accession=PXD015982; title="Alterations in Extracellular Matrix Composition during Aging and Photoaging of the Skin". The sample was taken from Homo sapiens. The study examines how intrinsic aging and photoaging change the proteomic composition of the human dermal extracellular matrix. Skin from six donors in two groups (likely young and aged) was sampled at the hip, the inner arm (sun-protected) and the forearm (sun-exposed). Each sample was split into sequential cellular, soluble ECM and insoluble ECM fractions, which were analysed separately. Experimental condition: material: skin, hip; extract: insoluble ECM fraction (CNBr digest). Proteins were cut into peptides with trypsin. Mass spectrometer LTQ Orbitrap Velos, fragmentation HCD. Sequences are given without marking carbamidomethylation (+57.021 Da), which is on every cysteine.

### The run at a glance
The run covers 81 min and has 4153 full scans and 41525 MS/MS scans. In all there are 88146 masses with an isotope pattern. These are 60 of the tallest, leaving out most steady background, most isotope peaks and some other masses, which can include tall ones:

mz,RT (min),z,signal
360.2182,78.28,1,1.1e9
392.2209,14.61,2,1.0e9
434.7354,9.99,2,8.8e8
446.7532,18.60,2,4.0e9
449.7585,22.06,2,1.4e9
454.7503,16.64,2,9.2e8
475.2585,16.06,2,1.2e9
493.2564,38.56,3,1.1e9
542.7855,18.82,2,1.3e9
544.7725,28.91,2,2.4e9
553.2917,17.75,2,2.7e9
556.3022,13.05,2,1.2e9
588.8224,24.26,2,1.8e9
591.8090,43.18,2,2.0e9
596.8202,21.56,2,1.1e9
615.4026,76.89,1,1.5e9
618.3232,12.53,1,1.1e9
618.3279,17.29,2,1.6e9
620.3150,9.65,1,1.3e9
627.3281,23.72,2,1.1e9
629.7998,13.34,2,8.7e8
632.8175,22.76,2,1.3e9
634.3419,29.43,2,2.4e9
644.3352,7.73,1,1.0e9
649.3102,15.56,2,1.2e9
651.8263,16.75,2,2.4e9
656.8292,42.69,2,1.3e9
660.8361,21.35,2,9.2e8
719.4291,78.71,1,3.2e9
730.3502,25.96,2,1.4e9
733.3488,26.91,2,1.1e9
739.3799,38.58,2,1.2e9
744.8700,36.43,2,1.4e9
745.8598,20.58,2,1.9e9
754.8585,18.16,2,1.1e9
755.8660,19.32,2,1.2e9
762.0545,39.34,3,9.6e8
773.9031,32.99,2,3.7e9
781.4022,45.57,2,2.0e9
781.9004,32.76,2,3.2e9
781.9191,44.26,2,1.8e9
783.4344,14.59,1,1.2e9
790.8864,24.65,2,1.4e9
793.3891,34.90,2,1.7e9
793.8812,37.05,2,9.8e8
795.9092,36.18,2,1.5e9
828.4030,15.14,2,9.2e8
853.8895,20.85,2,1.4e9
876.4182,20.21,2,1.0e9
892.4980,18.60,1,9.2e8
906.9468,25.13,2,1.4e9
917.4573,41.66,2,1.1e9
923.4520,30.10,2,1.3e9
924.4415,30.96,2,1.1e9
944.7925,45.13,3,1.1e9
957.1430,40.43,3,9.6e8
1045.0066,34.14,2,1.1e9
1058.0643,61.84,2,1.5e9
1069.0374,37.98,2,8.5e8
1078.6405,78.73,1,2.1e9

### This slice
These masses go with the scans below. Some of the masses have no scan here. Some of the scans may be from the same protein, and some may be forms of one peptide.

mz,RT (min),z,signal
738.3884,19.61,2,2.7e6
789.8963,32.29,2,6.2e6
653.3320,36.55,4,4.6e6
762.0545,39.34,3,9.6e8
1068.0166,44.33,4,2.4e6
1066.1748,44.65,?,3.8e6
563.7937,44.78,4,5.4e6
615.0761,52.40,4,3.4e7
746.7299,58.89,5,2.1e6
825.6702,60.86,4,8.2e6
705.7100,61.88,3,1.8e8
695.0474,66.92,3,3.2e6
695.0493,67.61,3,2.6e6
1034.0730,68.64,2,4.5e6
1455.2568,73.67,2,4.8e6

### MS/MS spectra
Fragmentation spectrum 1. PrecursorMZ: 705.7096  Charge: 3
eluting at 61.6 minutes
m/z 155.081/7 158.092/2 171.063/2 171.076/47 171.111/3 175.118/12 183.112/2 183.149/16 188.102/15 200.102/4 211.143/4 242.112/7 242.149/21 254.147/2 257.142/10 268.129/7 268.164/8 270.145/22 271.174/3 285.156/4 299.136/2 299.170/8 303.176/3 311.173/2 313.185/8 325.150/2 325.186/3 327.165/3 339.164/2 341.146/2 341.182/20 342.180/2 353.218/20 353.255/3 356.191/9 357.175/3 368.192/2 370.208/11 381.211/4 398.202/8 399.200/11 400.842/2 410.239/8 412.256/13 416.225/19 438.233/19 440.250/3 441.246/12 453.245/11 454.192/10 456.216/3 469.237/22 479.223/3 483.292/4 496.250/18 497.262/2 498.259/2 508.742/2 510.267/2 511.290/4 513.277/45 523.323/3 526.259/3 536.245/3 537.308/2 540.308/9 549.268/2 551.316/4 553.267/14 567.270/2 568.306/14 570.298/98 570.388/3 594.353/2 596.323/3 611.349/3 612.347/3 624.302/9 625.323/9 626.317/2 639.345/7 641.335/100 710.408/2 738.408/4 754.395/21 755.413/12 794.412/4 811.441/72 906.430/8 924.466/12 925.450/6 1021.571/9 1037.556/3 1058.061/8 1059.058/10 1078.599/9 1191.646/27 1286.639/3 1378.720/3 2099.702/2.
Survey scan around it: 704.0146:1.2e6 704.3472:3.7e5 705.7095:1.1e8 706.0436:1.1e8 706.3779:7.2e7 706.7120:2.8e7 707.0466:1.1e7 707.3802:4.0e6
Leading candidate: GLP(ox)GVAGAVGEP(ox)GPLGIAGPP(ox)GAR
Probability correct: 60%
Close rivals: another sequence or form - 40%
Identified fragments:
internal-GP 155.081
y1-17 158.092
internal-P(ox)G 171.076
b2 171.111
y1 175.118
internal-PL-28 183.149
y4-17^2+ 200.102
internal-PL 211.143
internal-P(ox)GA 242.112
internal-GIA 242.149
y5^2+ 257.142
internal-P(ox)GP 268.129
internal-GPL 268.164
internal-P(ox)GV 270.145
internal-GVAG 285.156
internal-VAGA 299.170
y3 303.176
a4 313.185
internal-GPP(ox)G 325.150
internal-GPLG 325.186
internal-AGPP(ox) 339.164
b4 341.182
internal-AVGE 357.175
internal-P(ox)GPL 381.211
internal-P(ox)GVAG 398.202
y4-17 399.200
a5 412.256
y4 416.225
internal-P(ox)GPLG 438.233
b5 440.250
internal-P(ox)GVAGA 469.237
a6 483.292
y5-17 496.250
b6 511.290
y5 513.277
internal-P(ox)GPLGI 551.316
y6-17 553.267
b7 568.306
y6 570.298
y13^2+ 596.323
a8 611.349
y7-17 624.302
b8 639.345
y7 641.335
b9 738.408
y9-17 794.412
y9 811.441
y11 1021.571
prec^2+ 1058.061
y12 1078.599
y13 1191.646

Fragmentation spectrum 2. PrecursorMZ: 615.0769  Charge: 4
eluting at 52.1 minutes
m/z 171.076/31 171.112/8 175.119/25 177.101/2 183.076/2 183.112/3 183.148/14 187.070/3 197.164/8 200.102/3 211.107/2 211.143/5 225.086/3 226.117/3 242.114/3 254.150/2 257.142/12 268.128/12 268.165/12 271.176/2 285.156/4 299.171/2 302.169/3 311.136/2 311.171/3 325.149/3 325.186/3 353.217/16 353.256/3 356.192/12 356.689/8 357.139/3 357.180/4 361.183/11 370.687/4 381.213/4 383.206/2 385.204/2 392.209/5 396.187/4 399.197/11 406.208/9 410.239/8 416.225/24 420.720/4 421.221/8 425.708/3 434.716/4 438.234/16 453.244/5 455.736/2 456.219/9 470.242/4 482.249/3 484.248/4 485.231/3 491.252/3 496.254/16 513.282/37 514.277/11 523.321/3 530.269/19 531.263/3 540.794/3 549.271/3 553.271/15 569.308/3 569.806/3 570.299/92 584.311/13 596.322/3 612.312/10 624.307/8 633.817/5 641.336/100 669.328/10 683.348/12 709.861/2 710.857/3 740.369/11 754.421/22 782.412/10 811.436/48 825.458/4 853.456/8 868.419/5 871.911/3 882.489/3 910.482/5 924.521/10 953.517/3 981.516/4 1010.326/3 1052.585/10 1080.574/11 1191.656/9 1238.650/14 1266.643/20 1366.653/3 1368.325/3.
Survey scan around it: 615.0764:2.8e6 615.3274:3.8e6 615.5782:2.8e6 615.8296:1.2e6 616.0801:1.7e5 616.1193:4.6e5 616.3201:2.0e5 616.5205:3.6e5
Leading candidate: GERGLP(ox)GVAGAVGEP(ox)GPLGIAGPP(ox)GAR
Probability correct: 60%
Close rivals: GERGLP(ox)GVAGAVGEPGP(ox)LGIAGPP(ox)GAR - 10%; another sequence or form - 30%
Identified fragments (first sequence):
internal-P(ox)G 171.076
internal-GL 171.112
y1 175.119
internal-PP(ox)-28 183.112
internal-PL-28 183.148
b2 187.070
y4-17^2+ 200.102
internal-PP(ox) 211.107
internal-PL 211.143
internal-AGP 226.117
internal-P(ox)GA 242.114
b5^2+ 257.142
internal-P(ox)GP 268.128
internal-GPL 268.165
internal-GVAG 285.156
internal-VAGA 299.171
internal-GPP(ox)G 325.149
internal-GPLG 325.186
internal-GEP(ox)G 357.139
internal-P(ox)GPL 381.213
y4-17 399.197
y4 416.225
internal-P(ox)GPLG 438.234
b10^2+ 455.736
b11-18^2+ 482.249
b11^2+ 491.252
b5-17 496.254
b5 513.282
b12^2+ 540.794
y6-17 553.271
b13^2+ 569.308
b13^2+ iso1 569.806
y6 570.299
y13^2+ 596.322
y7-17 624.307
b14^2+ 633.817
y7 641.336
b7 683.348
b16-18^2+ 709.861
y8 754.421
b8 782.412
y9 811.436
a9 825.458
b9 853.456
b10 910.482
y10 924.521
a11 953.517
b11 981.516
a12 1052.585
b12 1080.574
y13 1191.656
a14 1238.650
b14 1266.643

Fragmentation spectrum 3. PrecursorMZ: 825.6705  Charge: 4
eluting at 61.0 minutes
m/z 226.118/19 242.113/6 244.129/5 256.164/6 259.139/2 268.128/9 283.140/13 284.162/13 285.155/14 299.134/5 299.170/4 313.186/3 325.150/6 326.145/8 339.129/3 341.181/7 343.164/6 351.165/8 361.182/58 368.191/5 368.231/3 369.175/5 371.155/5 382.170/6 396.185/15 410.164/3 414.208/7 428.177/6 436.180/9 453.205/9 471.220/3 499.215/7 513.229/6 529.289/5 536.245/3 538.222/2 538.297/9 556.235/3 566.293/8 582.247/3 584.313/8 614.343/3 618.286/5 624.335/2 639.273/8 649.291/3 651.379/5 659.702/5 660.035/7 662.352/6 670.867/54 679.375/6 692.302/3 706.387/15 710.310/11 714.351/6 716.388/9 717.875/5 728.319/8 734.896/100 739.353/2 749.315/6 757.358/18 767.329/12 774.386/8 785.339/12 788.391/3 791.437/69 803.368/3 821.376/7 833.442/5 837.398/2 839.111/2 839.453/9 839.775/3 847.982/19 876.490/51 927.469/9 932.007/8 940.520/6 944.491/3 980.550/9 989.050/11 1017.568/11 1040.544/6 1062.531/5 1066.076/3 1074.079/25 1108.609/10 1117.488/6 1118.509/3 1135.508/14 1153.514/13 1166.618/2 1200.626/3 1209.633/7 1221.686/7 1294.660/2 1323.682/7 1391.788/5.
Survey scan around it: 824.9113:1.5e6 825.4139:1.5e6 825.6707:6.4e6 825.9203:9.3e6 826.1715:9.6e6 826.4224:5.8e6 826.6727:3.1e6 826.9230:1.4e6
Leading candidate: GPSGEAGTAGPP(ox)GTP(ox)GPQGLLGAP(ox)GILGLP(ox)GSRGER
Probability correct: 70%
Close rivals: another sequence or form - 30%
Identified fragments:
internal-PQ 226.118
b3 242.113
internal-GPP(ox) 268.128
internal-GPQ 283.140
internal-P(ox)GI 284.162
b4 299.134
internal-QGL 299.170
internal-GPP(ox)G 325.150
internal-GLP(ox)G 341.181
y3 361.182
internal-PP(ox)GT 369.175
internal-PSGE 371.155
internal-P(ox)GPQ 396.185
b5-18 410.164
internal-P(ox)GSR 414.208
b5 428.177
internal-P(ox)GPQG 453.205
a6 471.220
b6 499.215
y10^2+ 529.289
b7-18 538.222
b7 556.235
internal-P(ox)GPQGL 566.293
y12^2+ 614.343
b8-18 639.273
y20^3+ 659.702
y20^3+ iso1 660.035
y13-17^2+ 662.352
y13^2+ 670.867
y14^2+ 706.387
b9-18 710.310
y22^3+ 716.388
b9 728.319
y15^2+ 734.896
y7-17 757.358
b10-18 767.329
y7 774.386
b10 785.339
y16^2+ 791.437
y26^3+ 839.111
y17^2+ 847.982
y18^2+ 876.490
y9-17 927.469
y19-17^2+ 932.007
y19^2+ 940.520
y9 944.491
y20^2+ 989.050
y21^2+ 1017.568
y10-17 1040.544
y22^2+ 1074.079
b14-18 1135.508
b14 1153.514
y25-18^2+ 1200.626
y25^2+ 1209.633

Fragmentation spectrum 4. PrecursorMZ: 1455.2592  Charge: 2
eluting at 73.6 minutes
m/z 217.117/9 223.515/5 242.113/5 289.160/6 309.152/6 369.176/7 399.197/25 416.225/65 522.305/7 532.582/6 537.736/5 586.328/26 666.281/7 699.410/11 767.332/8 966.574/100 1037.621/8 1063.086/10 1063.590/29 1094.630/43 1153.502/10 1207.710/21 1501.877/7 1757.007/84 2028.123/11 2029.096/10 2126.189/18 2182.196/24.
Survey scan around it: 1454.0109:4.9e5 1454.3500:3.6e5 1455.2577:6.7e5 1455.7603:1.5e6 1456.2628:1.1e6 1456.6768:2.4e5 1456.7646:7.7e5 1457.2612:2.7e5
Leading candidate: GPSGEAGTAGPP(ox)GTPGPQGLLGAPGILGLPGSR
Probability correct: 35%
Close rivals: another sequence or form - 65%
Identified fragments:
b3 242.113
internal-PP(ox)GT 369.176
y4-17 399.197
y4 416.225
y6 586.328
y7 699.410
b10-18 767.332
y10 966.574
y11 1037.621
y23^2+ 1063.086
y12 1094.630
b14 1153.502
y13 1207.710
y19 1757.007
y22 2028.123
y24 2182.196

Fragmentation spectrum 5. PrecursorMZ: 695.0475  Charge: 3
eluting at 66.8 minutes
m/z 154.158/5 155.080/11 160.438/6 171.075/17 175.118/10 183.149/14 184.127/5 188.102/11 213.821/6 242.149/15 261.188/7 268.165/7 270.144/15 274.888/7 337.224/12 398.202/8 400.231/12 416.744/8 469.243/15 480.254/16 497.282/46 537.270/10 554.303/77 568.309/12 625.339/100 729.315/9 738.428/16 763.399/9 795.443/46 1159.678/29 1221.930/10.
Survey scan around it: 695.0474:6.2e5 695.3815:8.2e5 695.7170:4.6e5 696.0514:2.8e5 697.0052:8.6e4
Leading candidate: GLP(ox)GVAGAVGEPGPLGIAGPPGAR
Probability correct: 25%
Close rivals: GLPGVAGAVGEP(ox)GPLGIAGPPGAR - 5%; another sequence or form - 70%
Identified fragments (first sequence):
internal-PG 155.080
internal-P(ox)G 171.075
y1 175.118
internal-GIA 242.149
internal-GPL 268.165
internal-P(ox)GV 270.144
internal-P(ox)GVAG 398.202
y4 400.231
internal-P(ox)GVAGA 469.243
y5-17 480.254
y5 497.282
y6-17 537.270
y6 554.303
b7 568.309
y7 625.339
b9 738.428
b10 795.443
y13 1159.678

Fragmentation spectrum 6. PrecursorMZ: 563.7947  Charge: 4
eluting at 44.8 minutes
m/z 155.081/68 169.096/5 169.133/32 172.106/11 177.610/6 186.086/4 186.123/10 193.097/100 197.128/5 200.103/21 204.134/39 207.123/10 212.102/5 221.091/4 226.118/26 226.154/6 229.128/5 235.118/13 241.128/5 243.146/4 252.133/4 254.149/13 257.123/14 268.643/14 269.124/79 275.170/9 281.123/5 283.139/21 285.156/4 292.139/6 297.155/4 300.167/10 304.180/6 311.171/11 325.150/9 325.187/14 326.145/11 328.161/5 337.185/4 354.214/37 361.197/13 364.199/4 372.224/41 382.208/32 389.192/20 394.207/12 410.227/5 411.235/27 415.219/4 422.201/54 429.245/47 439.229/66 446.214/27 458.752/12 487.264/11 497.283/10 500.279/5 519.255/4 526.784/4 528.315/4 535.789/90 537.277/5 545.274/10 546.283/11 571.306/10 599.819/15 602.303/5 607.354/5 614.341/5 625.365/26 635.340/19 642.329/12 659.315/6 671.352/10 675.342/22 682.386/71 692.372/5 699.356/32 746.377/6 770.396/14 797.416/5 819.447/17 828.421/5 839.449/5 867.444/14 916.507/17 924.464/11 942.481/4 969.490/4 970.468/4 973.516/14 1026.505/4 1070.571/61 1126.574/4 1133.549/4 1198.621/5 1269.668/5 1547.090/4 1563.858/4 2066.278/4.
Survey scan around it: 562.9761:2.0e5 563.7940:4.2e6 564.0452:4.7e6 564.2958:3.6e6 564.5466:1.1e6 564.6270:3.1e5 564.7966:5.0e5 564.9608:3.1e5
Leading candidate: GYPGNIGPVGAAGAPGPHGPVGPAGK
Probability correct: 99%
Close rivals: none
Identified fragments:
internal-PG 155.081
internal-AP 169.096
internal-PV-28 169.133
y2-18 186.123
a2 193.097
internal-PV 197.128
internal-GAA 200.103
y2 204.134
internal-PH-28 207.123
b2 221.091
internal-GAP 226.118
internal-PH 235.118
internal-PGP 252.133
internal-GPV 254.149
internal-GAAG 257.123
internal-PGN 269.124
y3 275.170
internal-GAPG 283.139
internal-GNI 285.156
internal-GPH 292.139
internal-AGAP 297.155
internal-GPVG 311.171
internal-PVGA 325.187
y4-18 354.214
y4 372.224
internal-PGNI 382.208
internal-PGPH 389.192
y9^2+ 410.227
y5 429.245
internal-PGNIG 439.229
internal-PGPHG 446.214
y10^2+ 458.752
y11^2+ 487.264
y6 528.315
y12^2+ 535.789
y13^2+ 571.306
y14^2+ 599.819
y7 625.365
y15^2+ 635.340
b7 659.315
y8 682.386
y17^2+ 699.356
y19^2+ 797.416
y9 819.447
y10 916.507
y11 973.516
y12 1070.571
prec^2+ 1126.574
y14 1198.621
y15 1269.668

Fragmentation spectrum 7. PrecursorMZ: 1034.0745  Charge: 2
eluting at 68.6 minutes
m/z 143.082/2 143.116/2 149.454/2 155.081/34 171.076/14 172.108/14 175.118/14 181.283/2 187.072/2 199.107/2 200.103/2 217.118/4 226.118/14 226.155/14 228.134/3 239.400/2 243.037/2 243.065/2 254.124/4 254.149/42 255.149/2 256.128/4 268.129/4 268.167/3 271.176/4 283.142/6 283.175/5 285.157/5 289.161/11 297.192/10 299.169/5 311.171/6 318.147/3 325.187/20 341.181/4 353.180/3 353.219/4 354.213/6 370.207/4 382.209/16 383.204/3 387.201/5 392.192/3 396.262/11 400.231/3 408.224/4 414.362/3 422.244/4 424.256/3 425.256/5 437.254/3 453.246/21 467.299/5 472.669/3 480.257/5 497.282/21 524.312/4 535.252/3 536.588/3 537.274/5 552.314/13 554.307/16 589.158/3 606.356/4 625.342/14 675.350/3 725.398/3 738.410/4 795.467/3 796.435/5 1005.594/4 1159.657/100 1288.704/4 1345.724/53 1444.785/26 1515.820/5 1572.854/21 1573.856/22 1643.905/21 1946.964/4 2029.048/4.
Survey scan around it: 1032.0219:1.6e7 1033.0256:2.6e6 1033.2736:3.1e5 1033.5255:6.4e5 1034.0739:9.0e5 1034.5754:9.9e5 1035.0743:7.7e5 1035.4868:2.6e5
Leading candidate: GLPGVAGAVGEPGPLGIAGPPGAR
Probability correct: 98%
Close rivals: none
Identified fragments:
a2 143.116
internal-PG 155.081
y1 175.118
internal-GE 187.072
internal-AGA 200.103
internal-AGP 226.118
internal-GVA 228.134
internal-PGV 254.149
b3 268.167
internal-GVAG 285.157
a4 297.192
internal-VAGA 299.169
b4 325.187
internal-PGVAG 382.209
y4-17 383.204
a5 396.262
y4 400.231
b5 424.256
internal-PGVAGA 453.246
y5-17 480.257
y5 497.282
y6-17 537.274
b7 552.314
y6 554.307
y7 625.342
y11 1005.594
y13 1159.657
y14 1288.704
y15 1345.724
y16 1444.785
y17 1515.820
y18 1572.854
y18 iso1 1573.856
y19 1643.905

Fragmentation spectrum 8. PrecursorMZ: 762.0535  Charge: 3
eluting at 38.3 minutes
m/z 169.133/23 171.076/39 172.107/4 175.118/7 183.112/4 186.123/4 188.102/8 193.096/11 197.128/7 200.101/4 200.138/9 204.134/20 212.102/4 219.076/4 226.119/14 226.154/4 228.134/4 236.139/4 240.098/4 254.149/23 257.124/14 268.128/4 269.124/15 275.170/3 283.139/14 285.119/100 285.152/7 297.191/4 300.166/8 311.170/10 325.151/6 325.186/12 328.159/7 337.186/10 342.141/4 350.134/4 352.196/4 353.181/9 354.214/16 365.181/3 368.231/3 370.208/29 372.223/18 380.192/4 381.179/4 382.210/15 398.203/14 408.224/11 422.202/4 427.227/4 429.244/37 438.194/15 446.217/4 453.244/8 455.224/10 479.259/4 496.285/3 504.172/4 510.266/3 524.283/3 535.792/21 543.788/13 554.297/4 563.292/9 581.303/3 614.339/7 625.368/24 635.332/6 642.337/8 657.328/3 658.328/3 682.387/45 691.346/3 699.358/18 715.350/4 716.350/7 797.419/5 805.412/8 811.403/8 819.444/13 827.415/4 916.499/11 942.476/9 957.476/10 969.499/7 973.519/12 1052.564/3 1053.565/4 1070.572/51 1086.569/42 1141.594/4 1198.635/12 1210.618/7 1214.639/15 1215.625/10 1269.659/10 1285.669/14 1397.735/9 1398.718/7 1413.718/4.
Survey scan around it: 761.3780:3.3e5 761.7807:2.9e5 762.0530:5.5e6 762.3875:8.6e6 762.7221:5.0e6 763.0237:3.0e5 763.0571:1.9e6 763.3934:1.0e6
Compared with scan 6, the neutral mass is about 31.99 Da heavier. Recurring here: scan 6's y10, y11, y12, y12^2+, y14, y15, y15^2+ and y17^2+.
Leading candidate: GYP(ox)GNIGP(ox)VGAAGAPGPHGPVGPAGK
Probability correct: 65%
Close rivals: another sequence or form - 35%
Identified fragments:
y2-18 186.123
a2 193.096
internal-GAA 200.101
y2 204.134
internal-GAP 226.119
internal-VGA 228.134
internal-GPV 254.149
internal-GAAG 257.124
y3 275.170
internal-GAPG 283.139
internal-P(ox)GN 285.119
internal-GNI 285.152
internal-GPVG 311.170
internal-VGPA 325.186
y4-18 354.214
y4 372.223
internal-P(ox)GNI 398.203
y5 429.244
internal-PGPHG 446.217
internal-P(ox)GNIG 455.224
internal-PVGPAG 479.259
y12^2+ 535.792
y7 625.368
y15^2+ 635.332
y8 682.387
y17^2+ 699.358
y19^2+ 805.412
y9 819.444
y10 916.499
y11 973.519
y12-17 1053.565
y12 1070.572
y13 1141.594
y14 1198.635
y15 1269.659
y17 1397.735

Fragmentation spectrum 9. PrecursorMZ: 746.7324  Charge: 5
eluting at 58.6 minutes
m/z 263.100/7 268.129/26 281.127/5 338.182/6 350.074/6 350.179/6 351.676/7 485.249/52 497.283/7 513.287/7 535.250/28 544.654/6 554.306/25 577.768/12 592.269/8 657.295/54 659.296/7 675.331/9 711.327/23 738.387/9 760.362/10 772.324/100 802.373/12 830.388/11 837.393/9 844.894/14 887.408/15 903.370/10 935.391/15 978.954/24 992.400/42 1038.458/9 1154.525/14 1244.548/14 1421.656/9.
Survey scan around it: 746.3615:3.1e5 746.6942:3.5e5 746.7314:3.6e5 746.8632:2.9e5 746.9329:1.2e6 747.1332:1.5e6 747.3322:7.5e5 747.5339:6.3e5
Leading candidate: GPQGHQGPAGPP(ox)GP(ox)PGP(ox)PGP(ox)PGVSGGGYDFGYDGDFYR
Probability correct: 10%
Close rivals: GPQGHQGPAGP(ox)PGPP(ox)GP(ox)PGP(ox)PGVSGGGYDFGYDGDFYR - 10%; GPQGHQGPAGP(ox)PGP(ox)PGPP(ox)GP(ox)PGVSGGGYDFGYDGDFYR - 10%; GPQGHQGPAGP(ox)PGP(ox)PGP(ox)PGPP(ox)GVSGGGYDFGYDGDFYR - 10%; another sequence or form - 60%
Identified fragments (first sequence):
internal-DF 263.100
internal-GPP(ox) 268.129
y2 338.182
y3 485.249
internal-PP(ox)GP(ox)PG 535.250
b13^2+ 577.768
y5 657.295
b16^2+ 711.327
y6 772.324
b9 830.388
b19^2+ 844.894
b10 887.408
y7 935.391
y8 992.400
b13 1154.525
b16 1421.656

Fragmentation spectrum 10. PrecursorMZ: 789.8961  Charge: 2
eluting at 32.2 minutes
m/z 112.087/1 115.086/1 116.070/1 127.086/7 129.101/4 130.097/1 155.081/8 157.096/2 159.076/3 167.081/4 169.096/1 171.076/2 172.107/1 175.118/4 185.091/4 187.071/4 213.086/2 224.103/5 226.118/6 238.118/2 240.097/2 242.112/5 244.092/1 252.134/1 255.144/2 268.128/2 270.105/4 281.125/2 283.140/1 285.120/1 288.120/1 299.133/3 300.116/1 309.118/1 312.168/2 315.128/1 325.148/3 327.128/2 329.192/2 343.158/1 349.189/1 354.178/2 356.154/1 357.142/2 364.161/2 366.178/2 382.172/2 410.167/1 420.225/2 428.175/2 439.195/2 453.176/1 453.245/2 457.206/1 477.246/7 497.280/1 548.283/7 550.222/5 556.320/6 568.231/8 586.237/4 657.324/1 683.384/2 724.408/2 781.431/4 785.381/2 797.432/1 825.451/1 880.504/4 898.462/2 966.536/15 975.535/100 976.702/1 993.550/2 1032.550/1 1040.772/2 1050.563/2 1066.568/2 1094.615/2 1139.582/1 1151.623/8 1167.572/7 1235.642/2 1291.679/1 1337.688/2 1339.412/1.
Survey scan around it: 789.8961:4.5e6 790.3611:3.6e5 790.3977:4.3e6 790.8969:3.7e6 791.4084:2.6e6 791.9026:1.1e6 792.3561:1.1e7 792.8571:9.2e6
Leading candidate: GETGPSGP(ox)VGPAGAVGPR
Probability correct: 90%
Close rivals: none
Identified fragments:
imm(R-17) 112.087
a2 159.076
y1 175.118
b2 187.071
y2-17 255.144
b3-18 270.105
b3 288.120
y3-17 312.168
b4-18 327.128
y3 329.192
y11^2+ 497.280
y6 556.320
b7-18 568.231
b7 586.237
y8 724.408
y9 781.431
y10 880.504
y11 993.550
y12 1050.563
y15 1291.679

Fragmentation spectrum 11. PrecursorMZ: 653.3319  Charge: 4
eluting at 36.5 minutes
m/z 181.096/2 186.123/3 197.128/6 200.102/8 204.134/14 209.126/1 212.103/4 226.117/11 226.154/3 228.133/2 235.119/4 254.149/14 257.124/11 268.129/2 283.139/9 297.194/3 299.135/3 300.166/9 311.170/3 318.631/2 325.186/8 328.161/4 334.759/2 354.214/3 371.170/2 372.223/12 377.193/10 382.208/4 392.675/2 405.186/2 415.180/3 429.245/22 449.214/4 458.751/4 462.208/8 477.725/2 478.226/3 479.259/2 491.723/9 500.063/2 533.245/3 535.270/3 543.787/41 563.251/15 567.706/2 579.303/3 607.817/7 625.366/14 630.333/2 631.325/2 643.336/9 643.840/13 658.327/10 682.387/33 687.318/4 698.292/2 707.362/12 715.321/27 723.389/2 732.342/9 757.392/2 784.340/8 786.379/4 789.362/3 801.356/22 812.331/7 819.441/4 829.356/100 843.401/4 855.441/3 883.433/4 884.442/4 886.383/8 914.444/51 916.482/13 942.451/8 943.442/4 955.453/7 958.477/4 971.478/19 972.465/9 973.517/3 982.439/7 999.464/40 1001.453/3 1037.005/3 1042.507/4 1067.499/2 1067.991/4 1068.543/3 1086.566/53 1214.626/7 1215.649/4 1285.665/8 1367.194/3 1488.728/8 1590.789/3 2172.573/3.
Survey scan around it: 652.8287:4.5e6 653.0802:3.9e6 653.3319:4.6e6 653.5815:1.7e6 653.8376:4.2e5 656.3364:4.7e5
Relative to scan 6, the neutral mass is about 358.15 Da heavier. The peaks in common include that scan's y2, y4, y5, y7, y8, y9, y10^2+ and y11.
Leading candidate: GERGYPGNIGPVGAAGAP(ox)GPHGPVGPAGK
Probability correct: 90%
Close rivals: none
Identified fragments:
y2-18 186.123
internal-GAA 200.102
y2 204.134
internal-GPA 226.117
internal-VGA 228.133
internal-GPV 254.149
internal-GAAG 257.124
internal-P(ox)GP 268.129
internal-GPAG 283.139
internal-GAP(ox)G 299.135
internal-GPVG 311.170
internal-PVGA 325.186
y4-18 354.214
y4 372.223
internal-RGY 377.193
internal-PGNI 382.208
internal-P(ox)GPH 405.186
y5 429.245
y10^2+ 458.751
internal-P(ox)GPHG 462.208
internal-PVGPAG 479.259
y12-17^2+ 535.270
y12^2+ 543.787
b5 563.251
y13^2+ 579.303
y14^2+ 607.817
y7 625.366
y15^2+ 643.336
y15^2+ iso1 643.840
y8 682.387
y17^2+ 707.362
y9 819.441
y11 973.517
y12 1086.566
y14 1214.626
y15 1285.665

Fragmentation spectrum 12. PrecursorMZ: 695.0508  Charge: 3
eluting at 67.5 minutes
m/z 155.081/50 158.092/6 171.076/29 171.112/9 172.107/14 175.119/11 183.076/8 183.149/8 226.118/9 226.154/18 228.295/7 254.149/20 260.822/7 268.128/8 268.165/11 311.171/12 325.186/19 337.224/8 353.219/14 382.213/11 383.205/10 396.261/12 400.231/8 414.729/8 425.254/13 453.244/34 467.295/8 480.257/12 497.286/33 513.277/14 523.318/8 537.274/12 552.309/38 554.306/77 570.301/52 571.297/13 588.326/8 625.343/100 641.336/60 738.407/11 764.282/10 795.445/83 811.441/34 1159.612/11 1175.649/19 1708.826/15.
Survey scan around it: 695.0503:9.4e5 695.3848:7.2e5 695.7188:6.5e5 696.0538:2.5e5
Leading candidate: GLPGVAGAVGEP(ox)GPLGIAGPPGAR
Probability correct: 35%
Close rivals: another sequence or form - 65%
Identified fragments:
internal-PG 155.081
y1-17 158.092
internal-P(ox)G 171.076
b2 171.112
y1 175.119
internal-AGP 226.118
internal-PGV 254.149
internal-P(ox)GP 268.128
b3 268.165
b4 325.186
y4-17 383.205
y4 400.231
internal-PGVAGA 453.244
y5-17 480.257
y5 497.286
y6-17 537.274
b7 552.309
y6 554.306
y13^2+ 588.326
y7 625.343
y9 795.445
y13 1175.649

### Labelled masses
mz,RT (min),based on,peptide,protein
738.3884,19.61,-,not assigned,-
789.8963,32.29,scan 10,GETGPSGP(ox)VGPAGAVGPR,COL1A2
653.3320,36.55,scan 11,GERGYPGNIGPVGAAGAP(ox)GPHGPVGPAGK,COL1A2
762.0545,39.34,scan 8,GYP(ox)GNIGP(ox)VGAAGAPGPHGPVGPAGK (uncertain),"COL1A2, if the peptide is right"
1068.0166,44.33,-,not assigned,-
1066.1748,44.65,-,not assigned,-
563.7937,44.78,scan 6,GYPGNIGPVGAAGAPGPHGPVGPAGK,COL1A2
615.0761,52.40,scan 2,GERGLP(ox)GVAGAVGEP(ox)GPLGIAGPP(ox)GAR (uncertain),"COL1A2, if the peptide is right"
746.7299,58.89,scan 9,GPQGHQGPAGPP(ox)GP(ox)PGP(ox)PGP(ox)PGVSGGGYDFGYDGDFYR (only a guess),"COL1A2, if the peptide is right"
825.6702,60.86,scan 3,GPSGEAGTAGPP(ox)GTP(ox)GPQGLLGAP(ox)GILGLP(ox)GSRGER (uncertain),"COL1A2, if the peptide is right"
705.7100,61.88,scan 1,GLP(ox)GVAGAVGEP(ox)GPLGIAGPP(ox)GAR (uncertain),"COL1A2, if the peptide is right"
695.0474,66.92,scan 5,GLP(ox)GVAGAVGEPGPLGIAGPPGAR (only a guess),"COL1A2, if the peptide is right"
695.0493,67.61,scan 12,GLPGVAGAVGEP(ox)GPLGIAGPPGAR (only a guess),"COL1A2, if the peptide is right"
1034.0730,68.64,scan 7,GLPGVAGAVGEPGPLGIAGPPGAR,COL1A2
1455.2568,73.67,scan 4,GPSGEAGTAGPP(ox)GTPGPQGLLGAPGILGLPGSR (only a guess),"COL1A2, if the peptide is right"

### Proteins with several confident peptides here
- Scans 6, 7, 10 and 11: 4 peptides of Collagen alpha-2(I) chain (COL1A2, P08123). These scans cover residues 883-906, 946-974 and 979-996 of its 1366 residues. Scans 1, 2, 3, 4, 5, 8, 9 and 12 may belong here too.